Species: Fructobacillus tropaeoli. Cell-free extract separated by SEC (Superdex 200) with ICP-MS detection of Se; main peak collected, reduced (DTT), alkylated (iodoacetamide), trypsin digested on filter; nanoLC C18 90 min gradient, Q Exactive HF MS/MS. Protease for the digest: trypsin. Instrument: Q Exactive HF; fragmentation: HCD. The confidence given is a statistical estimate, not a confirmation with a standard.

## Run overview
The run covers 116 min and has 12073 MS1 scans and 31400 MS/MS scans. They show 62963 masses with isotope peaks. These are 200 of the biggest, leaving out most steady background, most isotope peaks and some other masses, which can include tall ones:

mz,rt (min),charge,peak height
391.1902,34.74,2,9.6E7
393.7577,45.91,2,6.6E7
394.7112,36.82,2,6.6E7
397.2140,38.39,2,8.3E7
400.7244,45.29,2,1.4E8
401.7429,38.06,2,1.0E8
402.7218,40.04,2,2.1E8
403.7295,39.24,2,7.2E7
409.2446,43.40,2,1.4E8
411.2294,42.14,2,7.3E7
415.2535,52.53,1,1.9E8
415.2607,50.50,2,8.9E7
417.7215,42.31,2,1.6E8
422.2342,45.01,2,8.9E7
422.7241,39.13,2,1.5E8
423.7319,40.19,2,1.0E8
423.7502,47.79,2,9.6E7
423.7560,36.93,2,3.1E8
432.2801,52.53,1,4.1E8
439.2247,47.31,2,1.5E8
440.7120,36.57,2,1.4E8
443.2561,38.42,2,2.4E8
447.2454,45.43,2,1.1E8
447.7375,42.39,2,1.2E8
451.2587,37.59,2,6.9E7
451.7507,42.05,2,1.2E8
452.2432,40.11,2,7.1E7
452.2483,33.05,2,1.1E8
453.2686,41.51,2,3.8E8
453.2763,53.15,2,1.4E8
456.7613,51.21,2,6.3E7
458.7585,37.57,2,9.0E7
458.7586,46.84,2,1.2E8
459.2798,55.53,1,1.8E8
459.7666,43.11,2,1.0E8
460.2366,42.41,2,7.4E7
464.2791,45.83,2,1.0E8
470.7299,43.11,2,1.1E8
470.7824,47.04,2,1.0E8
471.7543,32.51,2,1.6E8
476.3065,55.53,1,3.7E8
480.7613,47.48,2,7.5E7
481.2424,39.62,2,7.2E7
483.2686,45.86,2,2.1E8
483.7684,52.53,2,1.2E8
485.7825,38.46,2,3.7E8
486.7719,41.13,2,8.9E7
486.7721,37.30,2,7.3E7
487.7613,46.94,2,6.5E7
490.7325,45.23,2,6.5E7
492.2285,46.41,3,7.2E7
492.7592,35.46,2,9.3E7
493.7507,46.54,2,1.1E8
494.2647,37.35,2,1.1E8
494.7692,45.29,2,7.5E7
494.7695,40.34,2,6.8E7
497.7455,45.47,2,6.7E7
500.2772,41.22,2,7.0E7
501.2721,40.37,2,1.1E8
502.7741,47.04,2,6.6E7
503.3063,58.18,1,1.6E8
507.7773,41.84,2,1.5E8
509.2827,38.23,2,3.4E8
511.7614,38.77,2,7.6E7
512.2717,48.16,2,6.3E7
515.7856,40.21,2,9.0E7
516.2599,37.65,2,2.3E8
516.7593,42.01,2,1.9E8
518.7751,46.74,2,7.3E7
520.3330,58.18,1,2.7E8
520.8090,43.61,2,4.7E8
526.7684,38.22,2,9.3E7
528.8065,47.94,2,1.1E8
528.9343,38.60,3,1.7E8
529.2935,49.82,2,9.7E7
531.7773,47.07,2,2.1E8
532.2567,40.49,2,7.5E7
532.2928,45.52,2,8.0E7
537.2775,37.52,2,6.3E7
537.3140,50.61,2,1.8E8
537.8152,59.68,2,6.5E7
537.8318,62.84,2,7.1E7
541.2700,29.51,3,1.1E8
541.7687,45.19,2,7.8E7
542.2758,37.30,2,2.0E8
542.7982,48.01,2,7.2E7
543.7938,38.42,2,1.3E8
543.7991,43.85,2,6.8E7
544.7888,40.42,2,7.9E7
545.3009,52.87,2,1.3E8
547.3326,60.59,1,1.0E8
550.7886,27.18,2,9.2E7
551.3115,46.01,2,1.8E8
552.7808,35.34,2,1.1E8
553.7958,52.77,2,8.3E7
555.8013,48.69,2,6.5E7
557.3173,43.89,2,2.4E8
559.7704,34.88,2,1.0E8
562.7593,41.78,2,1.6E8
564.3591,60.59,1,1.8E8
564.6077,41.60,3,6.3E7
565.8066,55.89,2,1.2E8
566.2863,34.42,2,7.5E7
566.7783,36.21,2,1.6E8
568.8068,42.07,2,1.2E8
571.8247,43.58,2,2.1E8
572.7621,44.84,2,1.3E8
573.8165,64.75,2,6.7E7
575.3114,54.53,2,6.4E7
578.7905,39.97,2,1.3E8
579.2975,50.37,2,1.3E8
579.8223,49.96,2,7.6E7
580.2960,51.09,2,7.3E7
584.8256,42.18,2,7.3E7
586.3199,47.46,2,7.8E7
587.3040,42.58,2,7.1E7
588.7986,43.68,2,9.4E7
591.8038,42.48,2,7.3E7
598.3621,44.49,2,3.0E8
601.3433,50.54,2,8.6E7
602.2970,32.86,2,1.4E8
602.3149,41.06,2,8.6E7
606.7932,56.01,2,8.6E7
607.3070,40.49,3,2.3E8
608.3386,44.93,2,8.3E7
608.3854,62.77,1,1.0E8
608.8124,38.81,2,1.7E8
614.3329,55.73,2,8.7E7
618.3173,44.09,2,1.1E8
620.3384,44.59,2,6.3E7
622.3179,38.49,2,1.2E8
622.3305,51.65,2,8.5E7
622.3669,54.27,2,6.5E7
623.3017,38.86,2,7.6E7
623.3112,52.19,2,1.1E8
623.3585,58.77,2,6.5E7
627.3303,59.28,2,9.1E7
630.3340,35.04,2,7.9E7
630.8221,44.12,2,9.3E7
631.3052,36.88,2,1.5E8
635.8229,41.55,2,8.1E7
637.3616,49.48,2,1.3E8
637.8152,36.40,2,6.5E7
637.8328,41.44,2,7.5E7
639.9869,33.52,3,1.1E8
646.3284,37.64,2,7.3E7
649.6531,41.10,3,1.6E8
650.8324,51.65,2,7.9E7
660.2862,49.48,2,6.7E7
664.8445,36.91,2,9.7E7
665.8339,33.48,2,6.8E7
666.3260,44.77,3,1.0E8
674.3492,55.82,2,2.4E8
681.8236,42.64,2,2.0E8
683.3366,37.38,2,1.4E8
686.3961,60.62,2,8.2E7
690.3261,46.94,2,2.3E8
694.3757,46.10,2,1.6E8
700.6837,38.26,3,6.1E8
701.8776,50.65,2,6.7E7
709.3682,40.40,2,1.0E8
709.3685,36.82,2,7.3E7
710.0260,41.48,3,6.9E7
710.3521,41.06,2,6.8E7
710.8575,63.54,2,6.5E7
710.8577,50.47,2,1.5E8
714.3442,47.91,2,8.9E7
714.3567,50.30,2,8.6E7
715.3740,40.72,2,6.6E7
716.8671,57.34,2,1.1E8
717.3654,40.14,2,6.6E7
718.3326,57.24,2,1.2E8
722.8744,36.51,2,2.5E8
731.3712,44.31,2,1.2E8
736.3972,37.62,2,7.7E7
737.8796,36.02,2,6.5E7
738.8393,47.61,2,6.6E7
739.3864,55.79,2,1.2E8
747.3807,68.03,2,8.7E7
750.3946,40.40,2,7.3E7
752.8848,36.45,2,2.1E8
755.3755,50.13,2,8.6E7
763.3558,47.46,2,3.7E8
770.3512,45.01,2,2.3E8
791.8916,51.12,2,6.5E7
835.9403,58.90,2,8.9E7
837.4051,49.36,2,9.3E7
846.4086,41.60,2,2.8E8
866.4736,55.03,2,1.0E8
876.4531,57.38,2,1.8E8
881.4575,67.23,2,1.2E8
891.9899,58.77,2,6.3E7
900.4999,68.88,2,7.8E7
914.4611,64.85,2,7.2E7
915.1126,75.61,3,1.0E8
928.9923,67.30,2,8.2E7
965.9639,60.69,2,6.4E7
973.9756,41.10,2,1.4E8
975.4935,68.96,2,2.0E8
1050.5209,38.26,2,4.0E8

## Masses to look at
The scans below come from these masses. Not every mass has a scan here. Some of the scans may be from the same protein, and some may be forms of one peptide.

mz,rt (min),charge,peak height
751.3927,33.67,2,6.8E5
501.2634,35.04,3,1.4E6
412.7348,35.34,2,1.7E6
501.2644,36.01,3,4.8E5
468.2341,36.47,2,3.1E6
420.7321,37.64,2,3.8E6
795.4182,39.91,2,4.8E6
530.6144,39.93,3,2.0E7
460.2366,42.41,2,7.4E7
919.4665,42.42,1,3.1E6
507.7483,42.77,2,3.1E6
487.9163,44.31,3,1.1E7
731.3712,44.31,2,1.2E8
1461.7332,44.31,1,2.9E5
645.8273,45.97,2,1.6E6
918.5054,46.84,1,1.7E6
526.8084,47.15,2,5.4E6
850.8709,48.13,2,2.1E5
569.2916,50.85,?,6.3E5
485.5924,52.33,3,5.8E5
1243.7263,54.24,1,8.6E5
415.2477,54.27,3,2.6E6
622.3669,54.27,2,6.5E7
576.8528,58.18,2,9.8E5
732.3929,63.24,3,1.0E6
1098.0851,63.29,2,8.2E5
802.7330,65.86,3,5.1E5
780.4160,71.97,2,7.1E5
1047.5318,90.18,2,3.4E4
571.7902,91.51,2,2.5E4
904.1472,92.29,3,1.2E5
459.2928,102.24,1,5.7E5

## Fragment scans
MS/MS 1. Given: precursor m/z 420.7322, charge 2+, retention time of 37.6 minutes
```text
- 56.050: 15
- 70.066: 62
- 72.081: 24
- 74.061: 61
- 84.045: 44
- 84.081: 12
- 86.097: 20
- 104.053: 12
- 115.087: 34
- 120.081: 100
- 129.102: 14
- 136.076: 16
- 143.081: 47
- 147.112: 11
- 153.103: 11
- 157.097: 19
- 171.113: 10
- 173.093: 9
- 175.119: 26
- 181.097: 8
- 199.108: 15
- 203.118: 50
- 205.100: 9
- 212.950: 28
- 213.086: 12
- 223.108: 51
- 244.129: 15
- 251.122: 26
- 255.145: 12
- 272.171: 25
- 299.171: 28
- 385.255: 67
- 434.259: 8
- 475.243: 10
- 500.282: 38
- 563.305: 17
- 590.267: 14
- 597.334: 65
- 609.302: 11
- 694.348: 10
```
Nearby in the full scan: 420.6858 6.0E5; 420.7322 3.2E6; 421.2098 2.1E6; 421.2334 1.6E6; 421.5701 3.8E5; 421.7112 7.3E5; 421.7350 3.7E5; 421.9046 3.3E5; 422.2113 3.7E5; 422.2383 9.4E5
Matched peaks: [(175.119, "y1"), (272.171, "y2"), (385.255, "y3"), (500.282, "y4"), (597.334, "y5"), (299.171, "y5++"), (143.081, "b2"), (244.129, "b3"), (255.145, "y2-NH3"), (115.087, "a2"), (171.113, "internal TP-CO"), (173.093, "internal AT"), (181.097, "internal TP-H2O"), (199.108, "internal TP"), (213.086, "internal PD"), (70.066, "immonium P"), (74.061, "immonium T"), (86.097, "immonium L/I")]
Candidate: AATPDLPR
Chance of being right: 99%
Lower-ranked matches: nothing close
From: Ribosomal RNA small subunit methyltransferase H (rsmH, A0ABN9YL86)

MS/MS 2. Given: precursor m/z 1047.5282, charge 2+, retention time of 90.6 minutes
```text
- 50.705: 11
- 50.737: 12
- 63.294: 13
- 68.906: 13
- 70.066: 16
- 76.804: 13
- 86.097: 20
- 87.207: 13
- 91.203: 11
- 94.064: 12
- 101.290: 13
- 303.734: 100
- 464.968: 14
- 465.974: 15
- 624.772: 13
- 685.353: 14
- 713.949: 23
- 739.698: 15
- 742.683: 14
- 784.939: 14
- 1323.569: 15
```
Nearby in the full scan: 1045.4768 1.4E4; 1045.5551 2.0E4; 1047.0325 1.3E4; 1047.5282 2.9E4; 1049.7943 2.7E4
Matched peaks: -
Candidate: none found

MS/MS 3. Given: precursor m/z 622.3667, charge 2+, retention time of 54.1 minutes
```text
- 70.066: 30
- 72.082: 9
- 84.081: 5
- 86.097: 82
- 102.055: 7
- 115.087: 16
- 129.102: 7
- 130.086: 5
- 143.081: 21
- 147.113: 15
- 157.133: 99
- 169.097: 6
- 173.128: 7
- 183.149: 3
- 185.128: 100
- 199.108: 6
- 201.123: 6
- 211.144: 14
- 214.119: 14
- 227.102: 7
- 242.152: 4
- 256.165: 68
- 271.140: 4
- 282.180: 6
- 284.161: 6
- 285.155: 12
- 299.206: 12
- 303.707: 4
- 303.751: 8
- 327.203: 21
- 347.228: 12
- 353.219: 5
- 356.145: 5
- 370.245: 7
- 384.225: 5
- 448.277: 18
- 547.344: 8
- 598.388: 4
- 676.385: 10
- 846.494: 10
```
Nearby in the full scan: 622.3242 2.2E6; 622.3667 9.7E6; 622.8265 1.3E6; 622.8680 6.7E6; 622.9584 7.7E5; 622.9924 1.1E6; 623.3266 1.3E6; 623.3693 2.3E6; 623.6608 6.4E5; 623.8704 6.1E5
Matched peaks: [(147.113, "y1"), (347.228, "y3"), (448.277, "y4"), (547.344, "y5"), (676.385, "y6"), (846.494, "y8"), (185.128, "b2"), (256.165, "b3"), (327.203, "b4"), (129.102, "y1-H2O"), (130.086, "y1-NH3"), (157.133, "a2"), (299.206, "a4"), (115.087, "internal AA-CO"), (143.081, "internal AA"), (173.128, "internal VT-CO"), (201.123, "internal VT"), (214.119, "internal AAA"), (242.152, "internal AGL"), (271.140, "internal AAAG"), (72.082, "immonium V"), (84.081, "immonium K-NH3"), (86.097, "immonium L/I"), (102.055, "immonium E")]
Candidate: ALAAAGLEVTSIK
Chance of being right: 99%
Lower-ranked matches: nothing close
From: Small ribosomal subunit protein uS11 (rpsK, A0A3F3H9W2)

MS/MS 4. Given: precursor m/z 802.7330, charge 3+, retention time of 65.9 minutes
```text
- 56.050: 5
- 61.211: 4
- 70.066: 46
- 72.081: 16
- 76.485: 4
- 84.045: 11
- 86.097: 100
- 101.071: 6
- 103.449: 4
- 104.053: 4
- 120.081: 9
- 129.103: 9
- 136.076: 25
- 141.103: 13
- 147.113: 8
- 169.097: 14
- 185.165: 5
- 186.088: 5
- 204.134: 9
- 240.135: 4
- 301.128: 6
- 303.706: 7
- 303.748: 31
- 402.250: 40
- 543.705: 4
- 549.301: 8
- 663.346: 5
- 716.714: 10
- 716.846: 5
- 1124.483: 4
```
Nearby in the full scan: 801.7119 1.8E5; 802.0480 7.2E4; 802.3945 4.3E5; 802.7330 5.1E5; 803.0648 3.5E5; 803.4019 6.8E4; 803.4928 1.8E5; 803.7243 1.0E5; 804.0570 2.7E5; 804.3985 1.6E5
Matched peaks: -
Candidate: unassigned

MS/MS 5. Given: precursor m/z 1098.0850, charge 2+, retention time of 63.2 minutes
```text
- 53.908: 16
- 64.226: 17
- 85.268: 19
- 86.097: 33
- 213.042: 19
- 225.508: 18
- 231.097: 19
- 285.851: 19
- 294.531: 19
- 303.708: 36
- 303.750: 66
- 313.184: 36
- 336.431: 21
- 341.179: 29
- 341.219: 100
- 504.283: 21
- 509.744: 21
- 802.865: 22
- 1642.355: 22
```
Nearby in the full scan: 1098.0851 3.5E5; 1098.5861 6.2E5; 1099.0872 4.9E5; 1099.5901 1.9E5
Matched peaks: [(341.219, "y3"), (504.283, "y4"), (231.097, "b2"), (313.184, "internal LQA"), (86.097, "immonium L/I")]
Candidate: TESGTLQAIPGTPPDLLYPPK
Chance of being right: 60%
Lower-ranked matches: nothing close
From: ATPase component (DppD) (FTRO_0080150, A0A3F3H137), if the peptide is right

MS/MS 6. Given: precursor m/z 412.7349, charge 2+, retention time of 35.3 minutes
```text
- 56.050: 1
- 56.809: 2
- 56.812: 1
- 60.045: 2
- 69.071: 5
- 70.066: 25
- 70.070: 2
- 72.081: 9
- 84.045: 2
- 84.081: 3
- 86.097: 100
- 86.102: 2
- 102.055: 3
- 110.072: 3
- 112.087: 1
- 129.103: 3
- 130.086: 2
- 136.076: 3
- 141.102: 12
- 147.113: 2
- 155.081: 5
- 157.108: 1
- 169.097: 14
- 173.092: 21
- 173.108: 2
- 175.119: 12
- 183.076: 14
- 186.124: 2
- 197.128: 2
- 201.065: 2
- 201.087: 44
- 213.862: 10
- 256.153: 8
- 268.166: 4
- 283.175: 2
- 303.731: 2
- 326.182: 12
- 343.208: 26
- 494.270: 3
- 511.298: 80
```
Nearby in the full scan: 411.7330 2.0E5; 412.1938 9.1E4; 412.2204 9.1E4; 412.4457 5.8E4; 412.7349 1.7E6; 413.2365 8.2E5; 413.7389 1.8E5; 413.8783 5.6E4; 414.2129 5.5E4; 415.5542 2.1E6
Matched peaks: [(175.119, "y1"), (343.208, "y3"), (511.298, "y5"), (256.153, "y5++"), (201.087, "b2"), (157.108, "y1-H2O"), (326.182, "y3-NH3"), (494.270, "y5-NH3"), (183.076, "b2-H2O"), (102.055, "a1"), (173.092, "a2"), (141.102, "internal PA-CO"), (169.097, "internal PA"), (70.066, "immonium P"), (84.045, "immonium E-H2O"), (86.097, "immonium L/I"), (112.087, "immonium R-NH3")]
Candidate: EAIPAPAR
Chance of being right: 98%
Lower-ranked matches: nothing close
From: Ribosomal RNA small subunit methyltransferase H (rsmH, A0ABN9YL86)

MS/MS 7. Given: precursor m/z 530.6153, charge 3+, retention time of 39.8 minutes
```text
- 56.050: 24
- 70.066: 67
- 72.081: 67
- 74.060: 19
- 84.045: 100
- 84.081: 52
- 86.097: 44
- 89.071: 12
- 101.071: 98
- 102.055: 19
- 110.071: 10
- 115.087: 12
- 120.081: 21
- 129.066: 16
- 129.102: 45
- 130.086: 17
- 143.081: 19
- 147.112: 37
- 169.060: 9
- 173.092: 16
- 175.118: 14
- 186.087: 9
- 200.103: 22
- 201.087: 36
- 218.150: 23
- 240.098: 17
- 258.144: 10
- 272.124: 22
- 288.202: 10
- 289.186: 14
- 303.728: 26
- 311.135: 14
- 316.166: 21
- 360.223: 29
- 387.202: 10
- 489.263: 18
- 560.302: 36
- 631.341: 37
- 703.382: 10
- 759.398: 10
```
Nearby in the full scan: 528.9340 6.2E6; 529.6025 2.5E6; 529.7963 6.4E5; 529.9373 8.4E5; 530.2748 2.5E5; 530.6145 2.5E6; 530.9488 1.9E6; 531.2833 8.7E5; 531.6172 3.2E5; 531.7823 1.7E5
Matched peaks: [(147.112, "y1"), (74.060, "y1++"), (218.150, "y2"), (289.186, "y3"), (360.223, "y4"), (489.263, "y5"), (560.302, "y6"), (631.341, "y7"), (759.398, "y8"), (703.382, "b7"), (129.102, "y1-H2O"), (130.086, "y1-NH3"), (272.124, "internal AAE"), (316.166, "internal PFA"), (387.202, "internal PFAA"), (70.066, "immonium P"), (84.045, "immonium E-H2O"), (84.081, "immonium K-NH3"), (101.071, "immonium Q"), (102.055, "immonium E"), (120.081, "immonium F")]
Candidate: KSTPFAAQQAAEAAAK
Chance of being right: 99%
Lower-ranked matches: nothing close
From: Small ribosomal subunit protein uS11 (rpsK, A0A3F3H9W2)

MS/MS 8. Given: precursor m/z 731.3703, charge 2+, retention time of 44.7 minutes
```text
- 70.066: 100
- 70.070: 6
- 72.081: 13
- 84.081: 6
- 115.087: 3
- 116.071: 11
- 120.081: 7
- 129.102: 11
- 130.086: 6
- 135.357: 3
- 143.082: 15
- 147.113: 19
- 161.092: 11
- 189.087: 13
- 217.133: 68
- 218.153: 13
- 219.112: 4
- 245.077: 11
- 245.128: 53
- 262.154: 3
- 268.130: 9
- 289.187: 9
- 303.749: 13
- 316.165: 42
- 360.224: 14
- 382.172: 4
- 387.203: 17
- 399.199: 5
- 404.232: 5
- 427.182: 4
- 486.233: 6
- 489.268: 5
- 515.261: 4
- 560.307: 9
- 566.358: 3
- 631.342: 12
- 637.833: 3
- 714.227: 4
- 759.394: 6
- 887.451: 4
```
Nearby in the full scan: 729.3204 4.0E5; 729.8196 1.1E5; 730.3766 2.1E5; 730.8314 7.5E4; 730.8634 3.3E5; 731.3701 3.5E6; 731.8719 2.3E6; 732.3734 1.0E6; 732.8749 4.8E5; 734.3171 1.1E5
Compared with scan 7, the neutral mass is about 128.10 Da lighter. Shared peaks include that scan's y1, y2, y3, y4, y5, y6, y7 and y8.
Matched peaks: [(147.113, "y1"), (218.153, "y2"), (289.187, "y3"), (360.224, "y4"), (489.268, "y5"), (560.307, "y6"), (631.342, "y7"), (759.394, "y8"), (887.451, "y9"), (515.261, "y11++"), (189.087, "b2"), (129.102, "y1-H2O"), (130.086, "y1-NH3"), (268.130, "b3-H2O"), (486.233, "b5-H2O"), (161.092, "a2"), (115.087, "internal AA-CO"), (143.082, "internal AA"), (217.133, "internal PF-CO"), (219.112, "internal FA"), (245.128, "internal PF"), (316.165, "internal PFA"), (387.203, "internal PFAA"), (399.199, "internal AAQQ"), (70.066, "immonium P"), (84.081, "immonium K-NH3"), (120.081, "immonium F")]
Candidate: STPFAAQQAAEAAAK
Chance of being right: 99%
Lower-ranked matches: nothing close
From: Small ribosomal subunit protein uS11 (rpsK, A0A3F3H9W2)

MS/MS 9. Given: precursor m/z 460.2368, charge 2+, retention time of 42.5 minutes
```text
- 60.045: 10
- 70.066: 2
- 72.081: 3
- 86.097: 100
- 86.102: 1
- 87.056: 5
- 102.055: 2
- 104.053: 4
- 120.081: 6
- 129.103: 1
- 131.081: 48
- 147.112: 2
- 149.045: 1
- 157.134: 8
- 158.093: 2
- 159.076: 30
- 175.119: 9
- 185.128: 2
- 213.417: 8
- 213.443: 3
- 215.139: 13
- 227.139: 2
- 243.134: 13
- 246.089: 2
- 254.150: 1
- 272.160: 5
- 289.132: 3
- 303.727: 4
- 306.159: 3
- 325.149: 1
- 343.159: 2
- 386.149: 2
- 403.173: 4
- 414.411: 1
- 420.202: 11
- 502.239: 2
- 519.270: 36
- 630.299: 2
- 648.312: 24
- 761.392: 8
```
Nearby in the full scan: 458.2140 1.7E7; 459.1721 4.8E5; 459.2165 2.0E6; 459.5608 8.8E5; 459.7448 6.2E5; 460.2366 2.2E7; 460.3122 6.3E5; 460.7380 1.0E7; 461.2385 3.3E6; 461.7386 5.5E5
Matched peaks: [(175.119, "y1"), (306.159, "y2"), (420.202, "y3"), (519.270, "y4"), (648.312, "y5"), (761.392, "y6"), (159.076, "b2"), (272.160, "b3"), (158.093, "y1-NH3"), (289.132, "y2-NH3"), (403.173, "y3-NH3"), (502.239, "y4-NH3"), (630.299, "y5-H2O"), (254.150, "b3-H2O"), (60.045, "a1"), (131.081, "a2"), (157.134, "internal AL-CO"), (185.128, "internal AL"), (215.139, "internal LE-CO"), (243.134, "internal LE"), (246.089, "internal NM"), (325.149, "internal EVN-H2O"), (343.159, "internal EVN"), (72.081, "immonium V"), (86.097, "immonium L/I"), (87.056, "immonium N"), (102.055, "immonium E"), (104.053, "immonium M")]
Candidate: SALEVNMR
Chance of being right: 99%
Lower-ranked matches: nothing close
From: Small ribosomal subunit protein uS11 (rpsK, A0A3F3H9W2)

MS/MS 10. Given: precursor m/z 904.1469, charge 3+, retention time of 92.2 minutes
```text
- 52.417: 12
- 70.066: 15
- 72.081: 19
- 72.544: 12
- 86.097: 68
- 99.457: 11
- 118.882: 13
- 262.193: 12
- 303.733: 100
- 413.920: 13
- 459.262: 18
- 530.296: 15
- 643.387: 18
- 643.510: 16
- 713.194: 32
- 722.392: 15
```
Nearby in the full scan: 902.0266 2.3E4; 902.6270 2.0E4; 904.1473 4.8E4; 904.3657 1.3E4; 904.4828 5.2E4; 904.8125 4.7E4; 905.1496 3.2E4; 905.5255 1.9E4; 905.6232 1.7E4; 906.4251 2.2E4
Matched peaks: [(459.262, "y4"), (530.296, "y5"), (643.387, "y6"), (72.081, "immonium V"), (86.097, "immonium L/I")]
Candidate: VAVNDELGALEDSLTQALDLLAVQGR
Chance of being right: 60%
Lower-ranked matches: nothing close
From: Ribosomal RNA small subunit methyltransferase H (rsmH, A0ABN9YL86), if the peptide is right

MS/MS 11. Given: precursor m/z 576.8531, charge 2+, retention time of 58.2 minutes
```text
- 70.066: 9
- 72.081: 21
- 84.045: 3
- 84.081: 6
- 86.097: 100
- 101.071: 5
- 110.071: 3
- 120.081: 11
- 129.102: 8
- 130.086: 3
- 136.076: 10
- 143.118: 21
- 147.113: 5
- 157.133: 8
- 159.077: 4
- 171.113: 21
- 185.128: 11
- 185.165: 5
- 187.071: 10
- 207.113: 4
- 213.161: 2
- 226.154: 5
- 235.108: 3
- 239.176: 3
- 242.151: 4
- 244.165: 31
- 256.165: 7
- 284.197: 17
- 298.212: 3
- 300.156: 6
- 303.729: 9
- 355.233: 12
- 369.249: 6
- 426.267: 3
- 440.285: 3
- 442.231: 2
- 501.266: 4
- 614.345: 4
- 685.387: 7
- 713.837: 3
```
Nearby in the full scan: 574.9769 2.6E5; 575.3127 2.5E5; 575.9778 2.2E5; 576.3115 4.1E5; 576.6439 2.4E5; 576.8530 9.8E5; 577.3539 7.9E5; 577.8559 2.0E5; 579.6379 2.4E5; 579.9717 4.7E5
Matched peaks: [(147.113, "y1"), (244.165, "y2"), (501.266, "y5"), (614.345, "y6"), (685.387, "y7"), (171.113, "b2"), (284.197, "b3"), (355.233, "b4"), (129.102, "y1-H2O"), (130.086, "y1-NH3"), (226.154, "y2-H2O"), (143.118, "a2"), (157.133, "internal IA-CO"), (159.077, "internal AD-CO"), (185.128, "internal IA"), (185.165, "internal VI-CO"), (187.071, "internal AD"), (213.161, "internal VI"), (256.165, "internal AIA"), (298.212, "internal IAI"), (369.249, "internal IAIA"), (70.066, "immonium P"), (72.081, "immonium V"), (84.081, "immonium K-NH3"), (86.097, "immonium L/I")]
Candidate: AVIAIALAADPK
Chance of being right: 99%
Lower-ranked matches: nothing close
From: ATPase component (DppD) (FTRO_0080150, A0A3F3H137)

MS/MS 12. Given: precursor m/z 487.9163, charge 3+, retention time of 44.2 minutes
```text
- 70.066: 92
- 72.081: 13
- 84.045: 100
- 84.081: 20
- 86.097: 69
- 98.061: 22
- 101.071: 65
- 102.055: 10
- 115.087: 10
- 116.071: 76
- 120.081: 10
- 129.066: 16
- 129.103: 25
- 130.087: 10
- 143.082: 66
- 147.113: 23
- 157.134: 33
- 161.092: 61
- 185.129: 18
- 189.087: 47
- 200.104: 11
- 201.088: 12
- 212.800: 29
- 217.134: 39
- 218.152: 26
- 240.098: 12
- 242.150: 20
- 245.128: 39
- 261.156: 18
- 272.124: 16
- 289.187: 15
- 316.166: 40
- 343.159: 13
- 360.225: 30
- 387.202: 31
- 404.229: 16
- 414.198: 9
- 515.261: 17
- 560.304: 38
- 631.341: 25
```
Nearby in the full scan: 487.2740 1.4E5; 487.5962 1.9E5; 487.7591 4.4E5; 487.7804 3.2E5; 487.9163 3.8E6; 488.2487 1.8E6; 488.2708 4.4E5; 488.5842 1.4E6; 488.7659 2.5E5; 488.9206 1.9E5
The same neutral mass as scan 8, at another charge and at about the same time. The peaks in common include scan 8's b2, y1, y2, y3, y4, y6 and y7.
Matched peaks: [(147.113, "y1"), (218.152, "y2"), (289.187, "y3"), (360.225, "y4"), (560.304, "y6"), (631.341, "y7"), (189.087, "b2"), (129.103, "y1-H2O"), (130.087, "y1-NH3"), (161.092, "a2"), (272.124, "internal AAE"), (316.166, "internal PFA"), (343.159, "internal AAEA"), (387.202, "internal PFAA"), (515.261, "internal PFAAQ"), (70.066, "immonium P"), (84.045, "immonium E-H2O"), (84.081, "immonium K-NH3"), (101.071, "immonium Q"), (102.055, "immonium E"), (120.081, "immonium F")]
Candidate: STPFAAQQAAEAAAK
Chance of being right: 99%
Lower-ranked matches: nothing close
From: Small ribosomal subunit protein uS11 (rpsK, A0A3F3H9W2)

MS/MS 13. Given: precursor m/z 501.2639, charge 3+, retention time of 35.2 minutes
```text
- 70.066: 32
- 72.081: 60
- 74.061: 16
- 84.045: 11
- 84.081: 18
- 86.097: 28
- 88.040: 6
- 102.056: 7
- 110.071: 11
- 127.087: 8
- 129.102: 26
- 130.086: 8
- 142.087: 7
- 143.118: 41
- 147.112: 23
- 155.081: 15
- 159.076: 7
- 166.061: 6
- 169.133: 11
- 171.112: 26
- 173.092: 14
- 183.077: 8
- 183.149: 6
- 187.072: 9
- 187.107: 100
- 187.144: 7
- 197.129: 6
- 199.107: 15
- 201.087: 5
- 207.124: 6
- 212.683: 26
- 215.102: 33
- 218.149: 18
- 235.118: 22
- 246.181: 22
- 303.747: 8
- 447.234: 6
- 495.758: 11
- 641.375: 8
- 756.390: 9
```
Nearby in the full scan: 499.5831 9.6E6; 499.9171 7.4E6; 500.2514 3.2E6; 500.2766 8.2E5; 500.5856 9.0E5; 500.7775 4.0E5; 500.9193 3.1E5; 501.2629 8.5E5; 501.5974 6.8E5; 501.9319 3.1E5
Matched peaks: [(147.112, "y1"), (74.061, "y1++"), (171.112, "y3++"), (641.375, "y6"), (756.390, "y7"), (447.234, "y8++"), (495.758, "y9++"), (215.102, "b2"), (129.102, "y1-H2O"), (130.086, "y1-NH3"), (88.040, "a1"), (187.107, "a2"), (169.133, "internal PV-CO"), (197.129, "internal PV"), (199.107, "internal TP"), (207.124, "internal PH-CO"), (235.118, "internal PH"), (70.066, "immonium P"), (72.081, "immonium V"), (84.081, "immonium K-NH3"), (110.071, "immonium H")]
Candidate: DVTPVPHN[Deamidated]GSRPPK
Chance of being right: 98%
Lower-ranked matches: nothing close
From: Small ribosomal subunit protein uS11 (rpsK, A0A3F3H9W2)

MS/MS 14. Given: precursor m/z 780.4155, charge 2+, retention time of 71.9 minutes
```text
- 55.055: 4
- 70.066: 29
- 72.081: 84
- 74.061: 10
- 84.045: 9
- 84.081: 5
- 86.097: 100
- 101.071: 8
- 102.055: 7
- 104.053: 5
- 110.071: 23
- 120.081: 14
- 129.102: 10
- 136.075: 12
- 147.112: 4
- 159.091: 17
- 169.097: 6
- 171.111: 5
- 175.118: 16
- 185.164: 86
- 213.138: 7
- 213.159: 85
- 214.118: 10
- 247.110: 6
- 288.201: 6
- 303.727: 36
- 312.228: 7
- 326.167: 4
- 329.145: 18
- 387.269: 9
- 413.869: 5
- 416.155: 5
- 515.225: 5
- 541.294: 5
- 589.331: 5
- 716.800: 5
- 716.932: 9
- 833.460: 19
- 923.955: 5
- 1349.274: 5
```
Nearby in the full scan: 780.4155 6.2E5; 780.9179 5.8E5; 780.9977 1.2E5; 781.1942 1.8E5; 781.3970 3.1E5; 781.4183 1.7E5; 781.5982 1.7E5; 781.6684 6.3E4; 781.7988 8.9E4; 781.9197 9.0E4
Matched peaks: [(175.118, "y1"), (387.269, "y3"), (589.331, "y5"), (833.460, "y7"), (213.159, "b2"), (312.228, "b3"), (541.294, "b5"), (185.164, "a2"), (214.118, "internal VN"), (329.145, "internal VND"), (416.155, "internal NDW"), (515.225, "internal VNDW"), (70.066, "immonium P"), (72.081, "immonium V"), (86.097, "immonium L/I"), (120.081, "immonium F"), (159.091, "immonium W")]
Candidate: VIVNDWPFSDLVR
Chance of being right: 99%
Lower-ranked matches: nothing close
From: Ribosomal RNA small subunit methyltransferase H (rsmH, A0ABN9YL86)

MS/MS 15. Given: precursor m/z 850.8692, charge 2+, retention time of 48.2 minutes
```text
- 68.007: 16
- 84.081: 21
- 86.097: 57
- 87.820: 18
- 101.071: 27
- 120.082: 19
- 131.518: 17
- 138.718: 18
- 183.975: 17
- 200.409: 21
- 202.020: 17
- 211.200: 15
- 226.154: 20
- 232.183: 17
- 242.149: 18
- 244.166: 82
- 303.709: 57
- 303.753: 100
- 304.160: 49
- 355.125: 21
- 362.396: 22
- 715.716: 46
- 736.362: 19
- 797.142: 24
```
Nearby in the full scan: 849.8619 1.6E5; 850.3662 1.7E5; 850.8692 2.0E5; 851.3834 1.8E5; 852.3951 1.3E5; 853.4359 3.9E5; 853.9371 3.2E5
Matched peaks: -
Candidate: none found

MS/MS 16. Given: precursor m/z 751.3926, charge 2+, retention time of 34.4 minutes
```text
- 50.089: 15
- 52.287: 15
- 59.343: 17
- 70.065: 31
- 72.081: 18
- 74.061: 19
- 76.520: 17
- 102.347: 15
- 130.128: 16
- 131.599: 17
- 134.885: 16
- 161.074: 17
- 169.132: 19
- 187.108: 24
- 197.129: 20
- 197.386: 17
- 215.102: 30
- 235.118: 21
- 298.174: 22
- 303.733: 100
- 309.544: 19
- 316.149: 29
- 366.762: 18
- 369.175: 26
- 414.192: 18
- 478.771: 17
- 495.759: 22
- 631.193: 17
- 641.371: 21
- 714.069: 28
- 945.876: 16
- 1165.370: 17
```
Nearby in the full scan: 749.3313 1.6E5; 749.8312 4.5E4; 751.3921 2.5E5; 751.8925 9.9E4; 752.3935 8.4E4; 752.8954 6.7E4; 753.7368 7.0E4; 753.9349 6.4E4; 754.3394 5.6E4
Matched peaks: [(641.371, "y6"), (495.759, "y9++"), (215.102, "b2"), (316.149, "b3"), (187.108, "a2"), (298.174, "internal VTP"), (70.065, "immonium P"), (72.081, "immonium V"), (74.061, "immonium T")]
Candidate: DVTPVPHN[Deamidated]GSRPPK
Chance of being right: 30%
Lower-ranked matches: nothing close
From: Small ribosomal subunit protein uS11 (rpsK, A0A3F3H9W2), if the peptide is right

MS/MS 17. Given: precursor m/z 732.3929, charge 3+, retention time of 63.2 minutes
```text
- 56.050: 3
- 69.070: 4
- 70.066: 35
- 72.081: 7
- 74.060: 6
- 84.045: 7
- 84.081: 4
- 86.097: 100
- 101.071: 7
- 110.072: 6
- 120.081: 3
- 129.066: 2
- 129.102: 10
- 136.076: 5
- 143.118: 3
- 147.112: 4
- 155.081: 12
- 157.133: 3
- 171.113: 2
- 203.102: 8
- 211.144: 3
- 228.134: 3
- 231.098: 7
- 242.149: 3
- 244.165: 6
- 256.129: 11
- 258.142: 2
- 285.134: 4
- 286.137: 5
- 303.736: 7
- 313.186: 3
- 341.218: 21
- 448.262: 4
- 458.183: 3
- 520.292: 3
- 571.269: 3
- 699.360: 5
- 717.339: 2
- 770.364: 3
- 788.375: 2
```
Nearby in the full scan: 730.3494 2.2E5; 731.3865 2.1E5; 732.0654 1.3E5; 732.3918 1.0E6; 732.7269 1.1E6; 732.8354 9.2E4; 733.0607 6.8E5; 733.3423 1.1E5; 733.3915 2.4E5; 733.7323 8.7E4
Matched peaks: [(147.112, "y1"), (74.060, "y1++"), (244.165, "y2"), (341.218, "y3"), (171.113, "y3++"), (520.292, "y9++"), (231.098, "b2"), (717.339, "b7"), (788.375, "b8"), (129.102, "y1-H2O"), (458.183, "b5-H2O"), (571.269, "b6-H2O"), (770.364, "b8-H2O"), (203.102, "a2"), (155.081, "internal PG"), (211.144, "internal IP"), (242.149, "internal LQ"), (256.129, "internal PGT"), (313.186, "internal LQA"), (70.066, "immonium P"), (84.045, "immonium E-H2O"), (84.081, "immonium K-NH3"), (86.097, "immonium L/I"), (101.071, "immonium Q"), (136.076, "immonium Y")]
Candidate: TESGTLQAIPGTPPDLLYPPK
Chance of being right: 90%
Lower-ranked matches: nothing close
From: ATPase component (DppD) (FTRO_0080150, A0A3F3H137)

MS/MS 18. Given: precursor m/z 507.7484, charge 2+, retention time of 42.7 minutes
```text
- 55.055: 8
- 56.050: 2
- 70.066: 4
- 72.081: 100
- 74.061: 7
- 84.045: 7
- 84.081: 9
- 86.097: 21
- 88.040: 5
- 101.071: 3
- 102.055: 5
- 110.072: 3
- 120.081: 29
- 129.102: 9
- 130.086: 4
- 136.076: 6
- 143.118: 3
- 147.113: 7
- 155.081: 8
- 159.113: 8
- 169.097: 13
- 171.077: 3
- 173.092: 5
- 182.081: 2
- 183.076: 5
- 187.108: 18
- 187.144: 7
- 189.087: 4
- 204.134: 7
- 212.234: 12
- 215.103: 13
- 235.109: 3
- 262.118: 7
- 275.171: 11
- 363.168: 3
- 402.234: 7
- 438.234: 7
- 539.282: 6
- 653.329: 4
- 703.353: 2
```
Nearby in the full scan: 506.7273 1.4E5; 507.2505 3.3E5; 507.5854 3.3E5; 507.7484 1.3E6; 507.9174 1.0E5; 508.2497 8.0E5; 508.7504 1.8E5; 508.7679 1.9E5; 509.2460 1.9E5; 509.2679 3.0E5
Matched peaks: [(147.113, "y1"), (204.134, "y2"), (275.171, "y3"), (438.234, "y4"), (539.282, "y5"), (653.329, "y6"), (215.103, "b2"), (129.102, "y1-H2O"), (130.086, "y1-NH3"), (187.108, "a2"), (235.109, "internal YA"), (262.118, "internal FN"), (363.168, "internal FNT"), (72.081, "immonium V"), (74.061, "immonium T"), (84.081, "immonium K-NH3"), (88.040, "immonium D"), (120.081, "immonium F"), (136.076, "immonium Y")]
Candidate: VDFNTYAGK
Chance of being right: 99%
Lower-ranked matches: nothing close
From: ATPase component (DppD) (FTRO_0080150, A0A3F3H137)

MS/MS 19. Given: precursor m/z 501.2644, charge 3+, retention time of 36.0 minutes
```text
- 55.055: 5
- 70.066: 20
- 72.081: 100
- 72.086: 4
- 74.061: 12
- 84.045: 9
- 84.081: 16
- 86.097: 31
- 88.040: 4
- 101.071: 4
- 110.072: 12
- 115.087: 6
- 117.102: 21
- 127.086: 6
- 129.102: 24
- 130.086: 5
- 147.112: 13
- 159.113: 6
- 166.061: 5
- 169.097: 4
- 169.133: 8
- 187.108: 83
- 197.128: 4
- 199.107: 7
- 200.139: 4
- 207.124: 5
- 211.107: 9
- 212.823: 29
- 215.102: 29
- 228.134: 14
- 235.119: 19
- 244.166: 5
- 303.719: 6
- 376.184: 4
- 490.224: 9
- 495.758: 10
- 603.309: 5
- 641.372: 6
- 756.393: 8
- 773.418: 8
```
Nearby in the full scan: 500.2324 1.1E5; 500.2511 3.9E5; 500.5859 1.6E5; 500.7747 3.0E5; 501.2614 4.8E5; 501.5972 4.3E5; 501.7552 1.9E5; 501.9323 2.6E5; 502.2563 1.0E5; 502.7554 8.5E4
Matched peaks: -
Candidate: unassigned

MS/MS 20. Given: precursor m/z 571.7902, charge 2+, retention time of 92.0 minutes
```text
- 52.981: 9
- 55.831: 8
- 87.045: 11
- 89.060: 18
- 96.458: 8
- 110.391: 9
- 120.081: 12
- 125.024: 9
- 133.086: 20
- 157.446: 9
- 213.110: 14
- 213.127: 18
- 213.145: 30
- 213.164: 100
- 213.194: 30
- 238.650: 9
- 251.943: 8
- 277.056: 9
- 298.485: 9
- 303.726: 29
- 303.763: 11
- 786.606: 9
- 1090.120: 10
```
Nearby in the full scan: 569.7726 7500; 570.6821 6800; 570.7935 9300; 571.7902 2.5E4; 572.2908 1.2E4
Matched peaks: -
Candidate: no confident match

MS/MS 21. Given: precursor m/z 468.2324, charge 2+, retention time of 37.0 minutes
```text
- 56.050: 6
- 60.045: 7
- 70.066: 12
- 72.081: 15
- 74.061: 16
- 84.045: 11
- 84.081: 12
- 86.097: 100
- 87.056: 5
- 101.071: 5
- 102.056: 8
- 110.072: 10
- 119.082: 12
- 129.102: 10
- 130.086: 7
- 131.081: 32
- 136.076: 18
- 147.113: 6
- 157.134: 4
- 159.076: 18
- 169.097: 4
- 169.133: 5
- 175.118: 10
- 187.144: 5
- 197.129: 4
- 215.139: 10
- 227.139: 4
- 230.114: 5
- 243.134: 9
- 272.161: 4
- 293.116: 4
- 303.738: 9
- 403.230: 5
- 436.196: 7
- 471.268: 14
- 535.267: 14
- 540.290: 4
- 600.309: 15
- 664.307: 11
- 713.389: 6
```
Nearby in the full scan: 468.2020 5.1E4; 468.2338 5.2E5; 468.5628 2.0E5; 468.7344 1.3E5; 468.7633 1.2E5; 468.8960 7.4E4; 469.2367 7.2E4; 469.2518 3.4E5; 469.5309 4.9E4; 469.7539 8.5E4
Compared with scan 9, this peptide measures about 15.99 Da heavier. Shared peaks include that scan's b2, b3 and y1. Shifted by that mass: scan 9's y3 to 436.196, y4 to 535.267, y5 to 664.307.
Matched peaks: [(175.118, "y1"), (436.196, "y3"), (535.267, "y4"), (664.307, "y5"), (159.076, "b2"), (272.161, "b3"), (471.268, "y4-CH4SO"), (600.309, "y5-CH4SO"), (713.389, "y6-CH4SO"), (60.045, "a1"), (131.081, "a2"), (215.139, "internal LE-CO"), (243.134, "internal LE"), (72.081, "immonium V"), (84.045, "immonium E-H2O"), (86.097, "immonium L/I"), (87.056, "immonium N"), (102.056, "immonium E")]
Candidate: SALEVNM[Oxidation]R
Chance of being right: 98%
Lower-ranked matches: nothing close
From: Small ribosomal subunit protein uS11 (rpsK, A0A3F3H9W2)

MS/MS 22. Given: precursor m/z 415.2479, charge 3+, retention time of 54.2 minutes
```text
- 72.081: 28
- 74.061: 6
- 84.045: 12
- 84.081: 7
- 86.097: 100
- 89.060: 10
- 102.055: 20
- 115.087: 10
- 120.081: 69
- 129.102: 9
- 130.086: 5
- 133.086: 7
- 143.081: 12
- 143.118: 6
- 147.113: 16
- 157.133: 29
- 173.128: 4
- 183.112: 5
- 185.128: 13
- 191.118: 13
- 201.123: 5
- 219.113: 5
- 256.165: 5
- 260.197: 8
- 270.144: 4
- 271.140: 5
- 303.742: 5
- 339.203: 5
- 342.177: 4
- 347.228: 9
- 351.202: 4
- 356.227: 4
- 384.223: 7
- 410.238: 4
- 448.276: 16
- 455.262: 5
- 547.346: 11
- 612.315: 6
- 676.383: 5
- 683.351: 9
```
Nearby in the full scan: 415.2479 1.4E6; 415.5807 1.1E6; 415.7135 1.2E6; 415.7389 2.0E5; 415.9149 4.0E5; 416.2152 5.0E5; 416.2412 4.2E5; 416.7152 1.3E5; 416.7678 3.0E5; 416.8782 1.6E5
The same neutral mass as scan 3, at another charge and at about the same time. Recurring here: scan 3's b2, b3, y1, y3, y4, y5 and y6.
Matched peaks: [(147.113, "y1"), (74.061, "y1++"), (260.197, "y2"), (347.228, "y3"), (448.276, "y4"), (547.346, "y5"), (676.383, "y6"), (185.128, "b2"), (256.165, "b3"), (455.262, "b6"), (129.102, "y1-H2O"), (130.086, "y1-NH3"), (157.133, "a2"), (115.087, "internal AA-CO"), (143.081, "internal AA"), (173.128, "internal VT-CO"), (183.112, "internal VT-H2O"), (201.123, "internal VT"), (271.140, "internal AAAG"), (72.081, "immonium V"), (84.045, "immonium E-H2O"), (84.081, "immonium K-NH3"), (86.097, "immonium L/I"), (102.055, "immonium E")]
Candidate: ALAAAGLEVTSIK
Chance of being right: 99%
Lower-ranked matches: nothing close
From: Small ribosomal subunit protein uS11 (rpsK, A0A3F3H9W2)

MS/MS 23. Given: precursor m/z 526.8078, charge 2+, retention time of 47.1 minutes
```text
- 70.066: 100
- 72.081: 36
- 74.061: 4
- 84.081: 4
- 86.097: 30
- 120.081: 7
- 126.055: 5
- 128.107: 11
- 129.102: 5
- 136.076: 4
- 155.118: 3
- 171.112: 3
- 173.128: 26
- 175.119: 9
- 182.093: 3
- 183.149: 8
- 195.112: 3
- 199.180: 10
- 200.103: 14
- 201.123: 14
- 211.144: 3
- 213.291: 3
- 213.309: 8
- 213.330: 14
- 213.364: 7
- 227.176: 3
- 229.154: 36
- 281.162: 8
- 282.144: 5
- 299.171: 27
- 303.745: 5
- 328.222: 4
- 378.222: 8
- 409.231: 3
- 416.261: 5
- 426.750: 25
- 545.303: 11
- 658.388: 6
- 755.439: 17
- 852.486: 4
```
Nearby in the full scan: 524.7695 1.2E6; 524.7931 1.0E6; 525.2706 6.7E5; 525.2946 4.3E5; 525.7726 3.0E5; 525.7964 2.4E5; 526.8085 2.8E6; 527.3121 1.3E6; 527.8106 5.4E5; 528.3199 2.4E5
Matched peaks: [(175.119, "y1"), (416.261, "y3"), (545.303, "y4"), (658.388, "y5"), (755.439, "y6"), (378.222, "y6++"), (852.486, "y7"), (426.750, "y7++"), (201.123, "b2"), (173.128, "a2"), (183.149, "internal PL-CO"), (195.112, "internal PP"), (211.144, "internal PL"), (70.066, "immonium P"), (72.081, "immonium V"), (74.061, "immonium T"), (86.097, "immonium L/I")]
Candidate: VTPPLEIQR
Chance of being right: 99%
Lower-ranked matches: nothing close
From: ATPase component (DppD) (FTRO_0080150, A0A3F3H137)

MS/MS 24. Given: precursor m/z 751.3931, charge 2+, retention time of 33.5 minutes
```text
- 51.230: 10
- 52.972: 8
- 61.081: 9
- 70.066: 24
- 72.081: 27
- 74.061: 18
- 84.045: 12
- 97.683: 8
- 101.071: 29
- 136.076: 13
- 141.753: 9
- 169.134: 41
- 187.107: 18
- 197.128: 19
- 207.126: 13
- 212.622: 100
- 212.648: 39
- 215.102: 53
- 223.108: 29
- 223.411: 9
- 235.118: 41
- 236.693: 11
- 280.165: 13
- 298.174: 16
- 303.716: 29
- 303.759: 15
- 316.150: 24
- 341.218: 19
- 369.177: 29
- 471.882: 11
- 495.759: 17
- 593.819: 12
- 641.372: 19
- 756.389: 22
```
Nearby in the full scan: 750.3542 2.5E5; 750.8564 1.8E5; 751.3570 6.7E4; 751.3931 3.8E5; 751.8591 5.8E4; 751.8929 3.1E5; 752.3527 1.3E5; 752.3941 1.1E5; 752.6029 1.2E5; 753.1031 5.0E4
Same neutral mass as scan 13, at another charge, but 2 min earlier. The peaks in common include that scan's b2, y6 and y9++.
Matched peaks: [(341.218, "y3"), (641.372, "y6"), (495.759, "y9++"), (593.819, "y11++"), (215.102, "b2"), (316.150, "b3"), (187.107, "a2"), (280.165, "internal VTP-H2O"), (298.174, "internal VTP"), (70.066, "immonium P"), (72.081, "immonium V"), (74.061, "immonium T")]
Candidate: DVTPVPHN[Deamidated]GSRPPK
Chance of being right: 80%
Lower-ranked matches: nothing close
From: Small ribosomal subunit protein uS11 (rpsK, A0A3F3H9W2), if the peptide is right

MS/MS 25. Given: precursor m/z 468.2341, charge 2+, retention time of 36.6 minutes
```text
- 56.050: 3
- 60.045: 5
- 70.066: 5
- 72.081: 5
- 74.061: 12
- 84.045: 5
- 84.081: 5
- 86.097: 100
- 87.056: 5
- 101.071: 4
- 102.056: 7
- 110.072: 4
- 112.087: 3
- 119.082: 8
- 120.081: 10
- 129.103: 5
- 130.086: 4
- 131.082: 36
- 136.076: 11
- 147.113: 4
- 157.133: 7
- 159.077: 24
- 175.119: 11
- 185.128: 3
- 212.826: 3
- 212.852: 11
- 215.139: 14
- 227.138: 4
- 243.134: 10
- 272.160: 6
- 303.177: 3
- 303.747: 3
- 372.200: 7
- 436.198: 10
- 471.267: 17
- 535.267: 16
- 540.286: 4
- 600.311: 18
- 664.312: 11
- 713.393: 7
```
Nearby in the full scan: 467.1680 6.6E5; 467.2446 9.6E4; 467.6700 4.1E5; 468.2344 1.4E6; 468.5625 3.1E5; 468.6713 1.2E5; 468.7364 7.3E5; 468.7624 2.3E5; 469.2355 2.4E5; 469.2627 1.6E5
Same precursor as scan 21 and at about the same time. Shared peaks include scan 21's b2, b3, y1, y3, y4 and y5.
Matched peaks: [(175.119, "y1"), (436.198, "y3"), (535.267, "y4"), (664.312, "y5"), (159.077, "b2"), (272.160, "b3"), (372.200, "y3-CH4SO"), (471.267, "y4-CH4SO"), (600.311, "y5-CH4SO"), (713.393, "y6-CH4SO"), (60.045, "a1"), (131.082, "a2"), (157.133, "internal AL-CO"), (185.128, "internal AL"), (215.139, "internal LE-CO"), (243.134, "internal LE"), (72.081, "immonium V"), (84.045, "immonium E-H2O"), (86.097, "immonium L/I"), (87.056, "immonium N"), (102.056, "immonium E"), (112.087, "immonium R-NH3")]
Candidate: SALEVNM[Oxidation]R
Chance of being right: 99%
Lower-ranked matches: nothing close
From: Small ribosomal subunit protein uS11 (rpsK, A0A3F3H9W2)

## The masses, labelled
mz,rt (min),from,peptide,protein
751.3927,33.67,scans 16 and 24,DVTPVPHN[Deamidated]GSRPPK (uncertain),"rpsK, if the peptide is right"
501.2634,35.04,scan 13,DVTPVPHN[Deamidated]GSRPPK,rpsK
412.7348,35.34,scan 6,EAIPAPAR,rsmH
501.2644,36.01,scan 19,unassigned,-
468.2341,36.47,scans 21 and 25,SALEVNM[Oxidation]R,rpsK
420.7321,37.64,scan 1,AATPDLPR,rsmH
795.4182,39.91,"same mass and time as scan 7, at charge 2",KSTPFAAQQAAEAAAK,rpsK
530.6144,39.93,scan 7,KSTPFAAQQAAEAAAK,rpsK
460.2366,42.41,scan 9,SALEVNMR,rpsK
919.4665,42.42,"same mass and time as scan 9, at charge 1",SALEVNMR,rpsK
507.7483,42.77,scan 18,VDFNTYAGK,ATPase component (DppD) (A0A3F3H137)
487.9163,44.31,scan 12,STPFAAQQAAEAAAK,rpsK
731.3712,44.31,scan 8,STPFAAQQAAEAAAK,rpsK
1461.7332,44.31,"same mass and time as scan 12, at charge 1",STPFAAQQAAEAAAK,rpsK
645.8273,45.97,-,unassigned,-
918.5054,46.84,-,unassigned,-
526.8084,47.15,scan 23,VTPPLEIQR,ATPase component (DppD) (A0A3F3H137)
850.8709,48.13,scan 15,unassigned,-
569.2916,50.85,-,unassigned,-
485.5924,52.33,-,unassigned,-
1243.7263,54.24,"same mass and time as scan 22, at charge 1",ALAAAGLEVTSIK,rpsK
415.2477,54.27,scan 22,ALAAAGLEVTSIK,rpsK
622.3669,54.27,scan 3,ALAAAGLEVTSIK,rpsK
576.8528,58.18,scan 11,AVIAIALAADPK,ATPase component (DppD) (A0A3F3H137)
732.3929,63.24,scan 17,TESGTLQAIPGTPPDLLYPPK,ATPase component (DppD) (A0A3F3H137)
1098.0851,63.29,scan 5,TESGTLQAIPGTPPDLLYPPK (uncertain),"ATPase component (DppD) (A0A3F3H137), if the peptide is right"
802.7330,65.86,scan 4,unassigned,-
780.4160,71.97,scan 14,VIVNDWPFSDLVR,rsmH
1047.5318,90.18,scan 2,unassigned,-
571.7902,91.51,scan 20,unassigned,-
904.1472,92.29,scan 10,VAVNDELGALEDSLTQALDLLAVQGR (uncertain),"rsmH, if the peptide is right"
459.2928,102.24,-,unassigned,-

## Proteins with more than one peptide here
- Scans 1, 6 and 14: 3 peptides of Ribosomal RNA small subunit methyltransferase H (rsmH, A0ABN9YL86). These scans cover residues 139-151, 190-197 and 260-267 of its 317 residues. Scan 10 may belong here too.
- Scans 3, 7, 8, 9, 12, 13, 21, 22 and 25: 5 peptides of Small ribosomal subunit protein uS11 (rpsK, A0A3F3H9W2). These scans cover residues 56-79 and 98-124 of its 128 residues. Scans 16 and 24 may belong here too.
- Scans 11, 17, 18 and 23: 4 peptides of ATPase component (DppD) (FTRO_0080150, A0A3F3H137). These scans cover residues 13-21, 165-176, 265-285 and 328-336 of its 350 residues. Scan 5 may belong here too.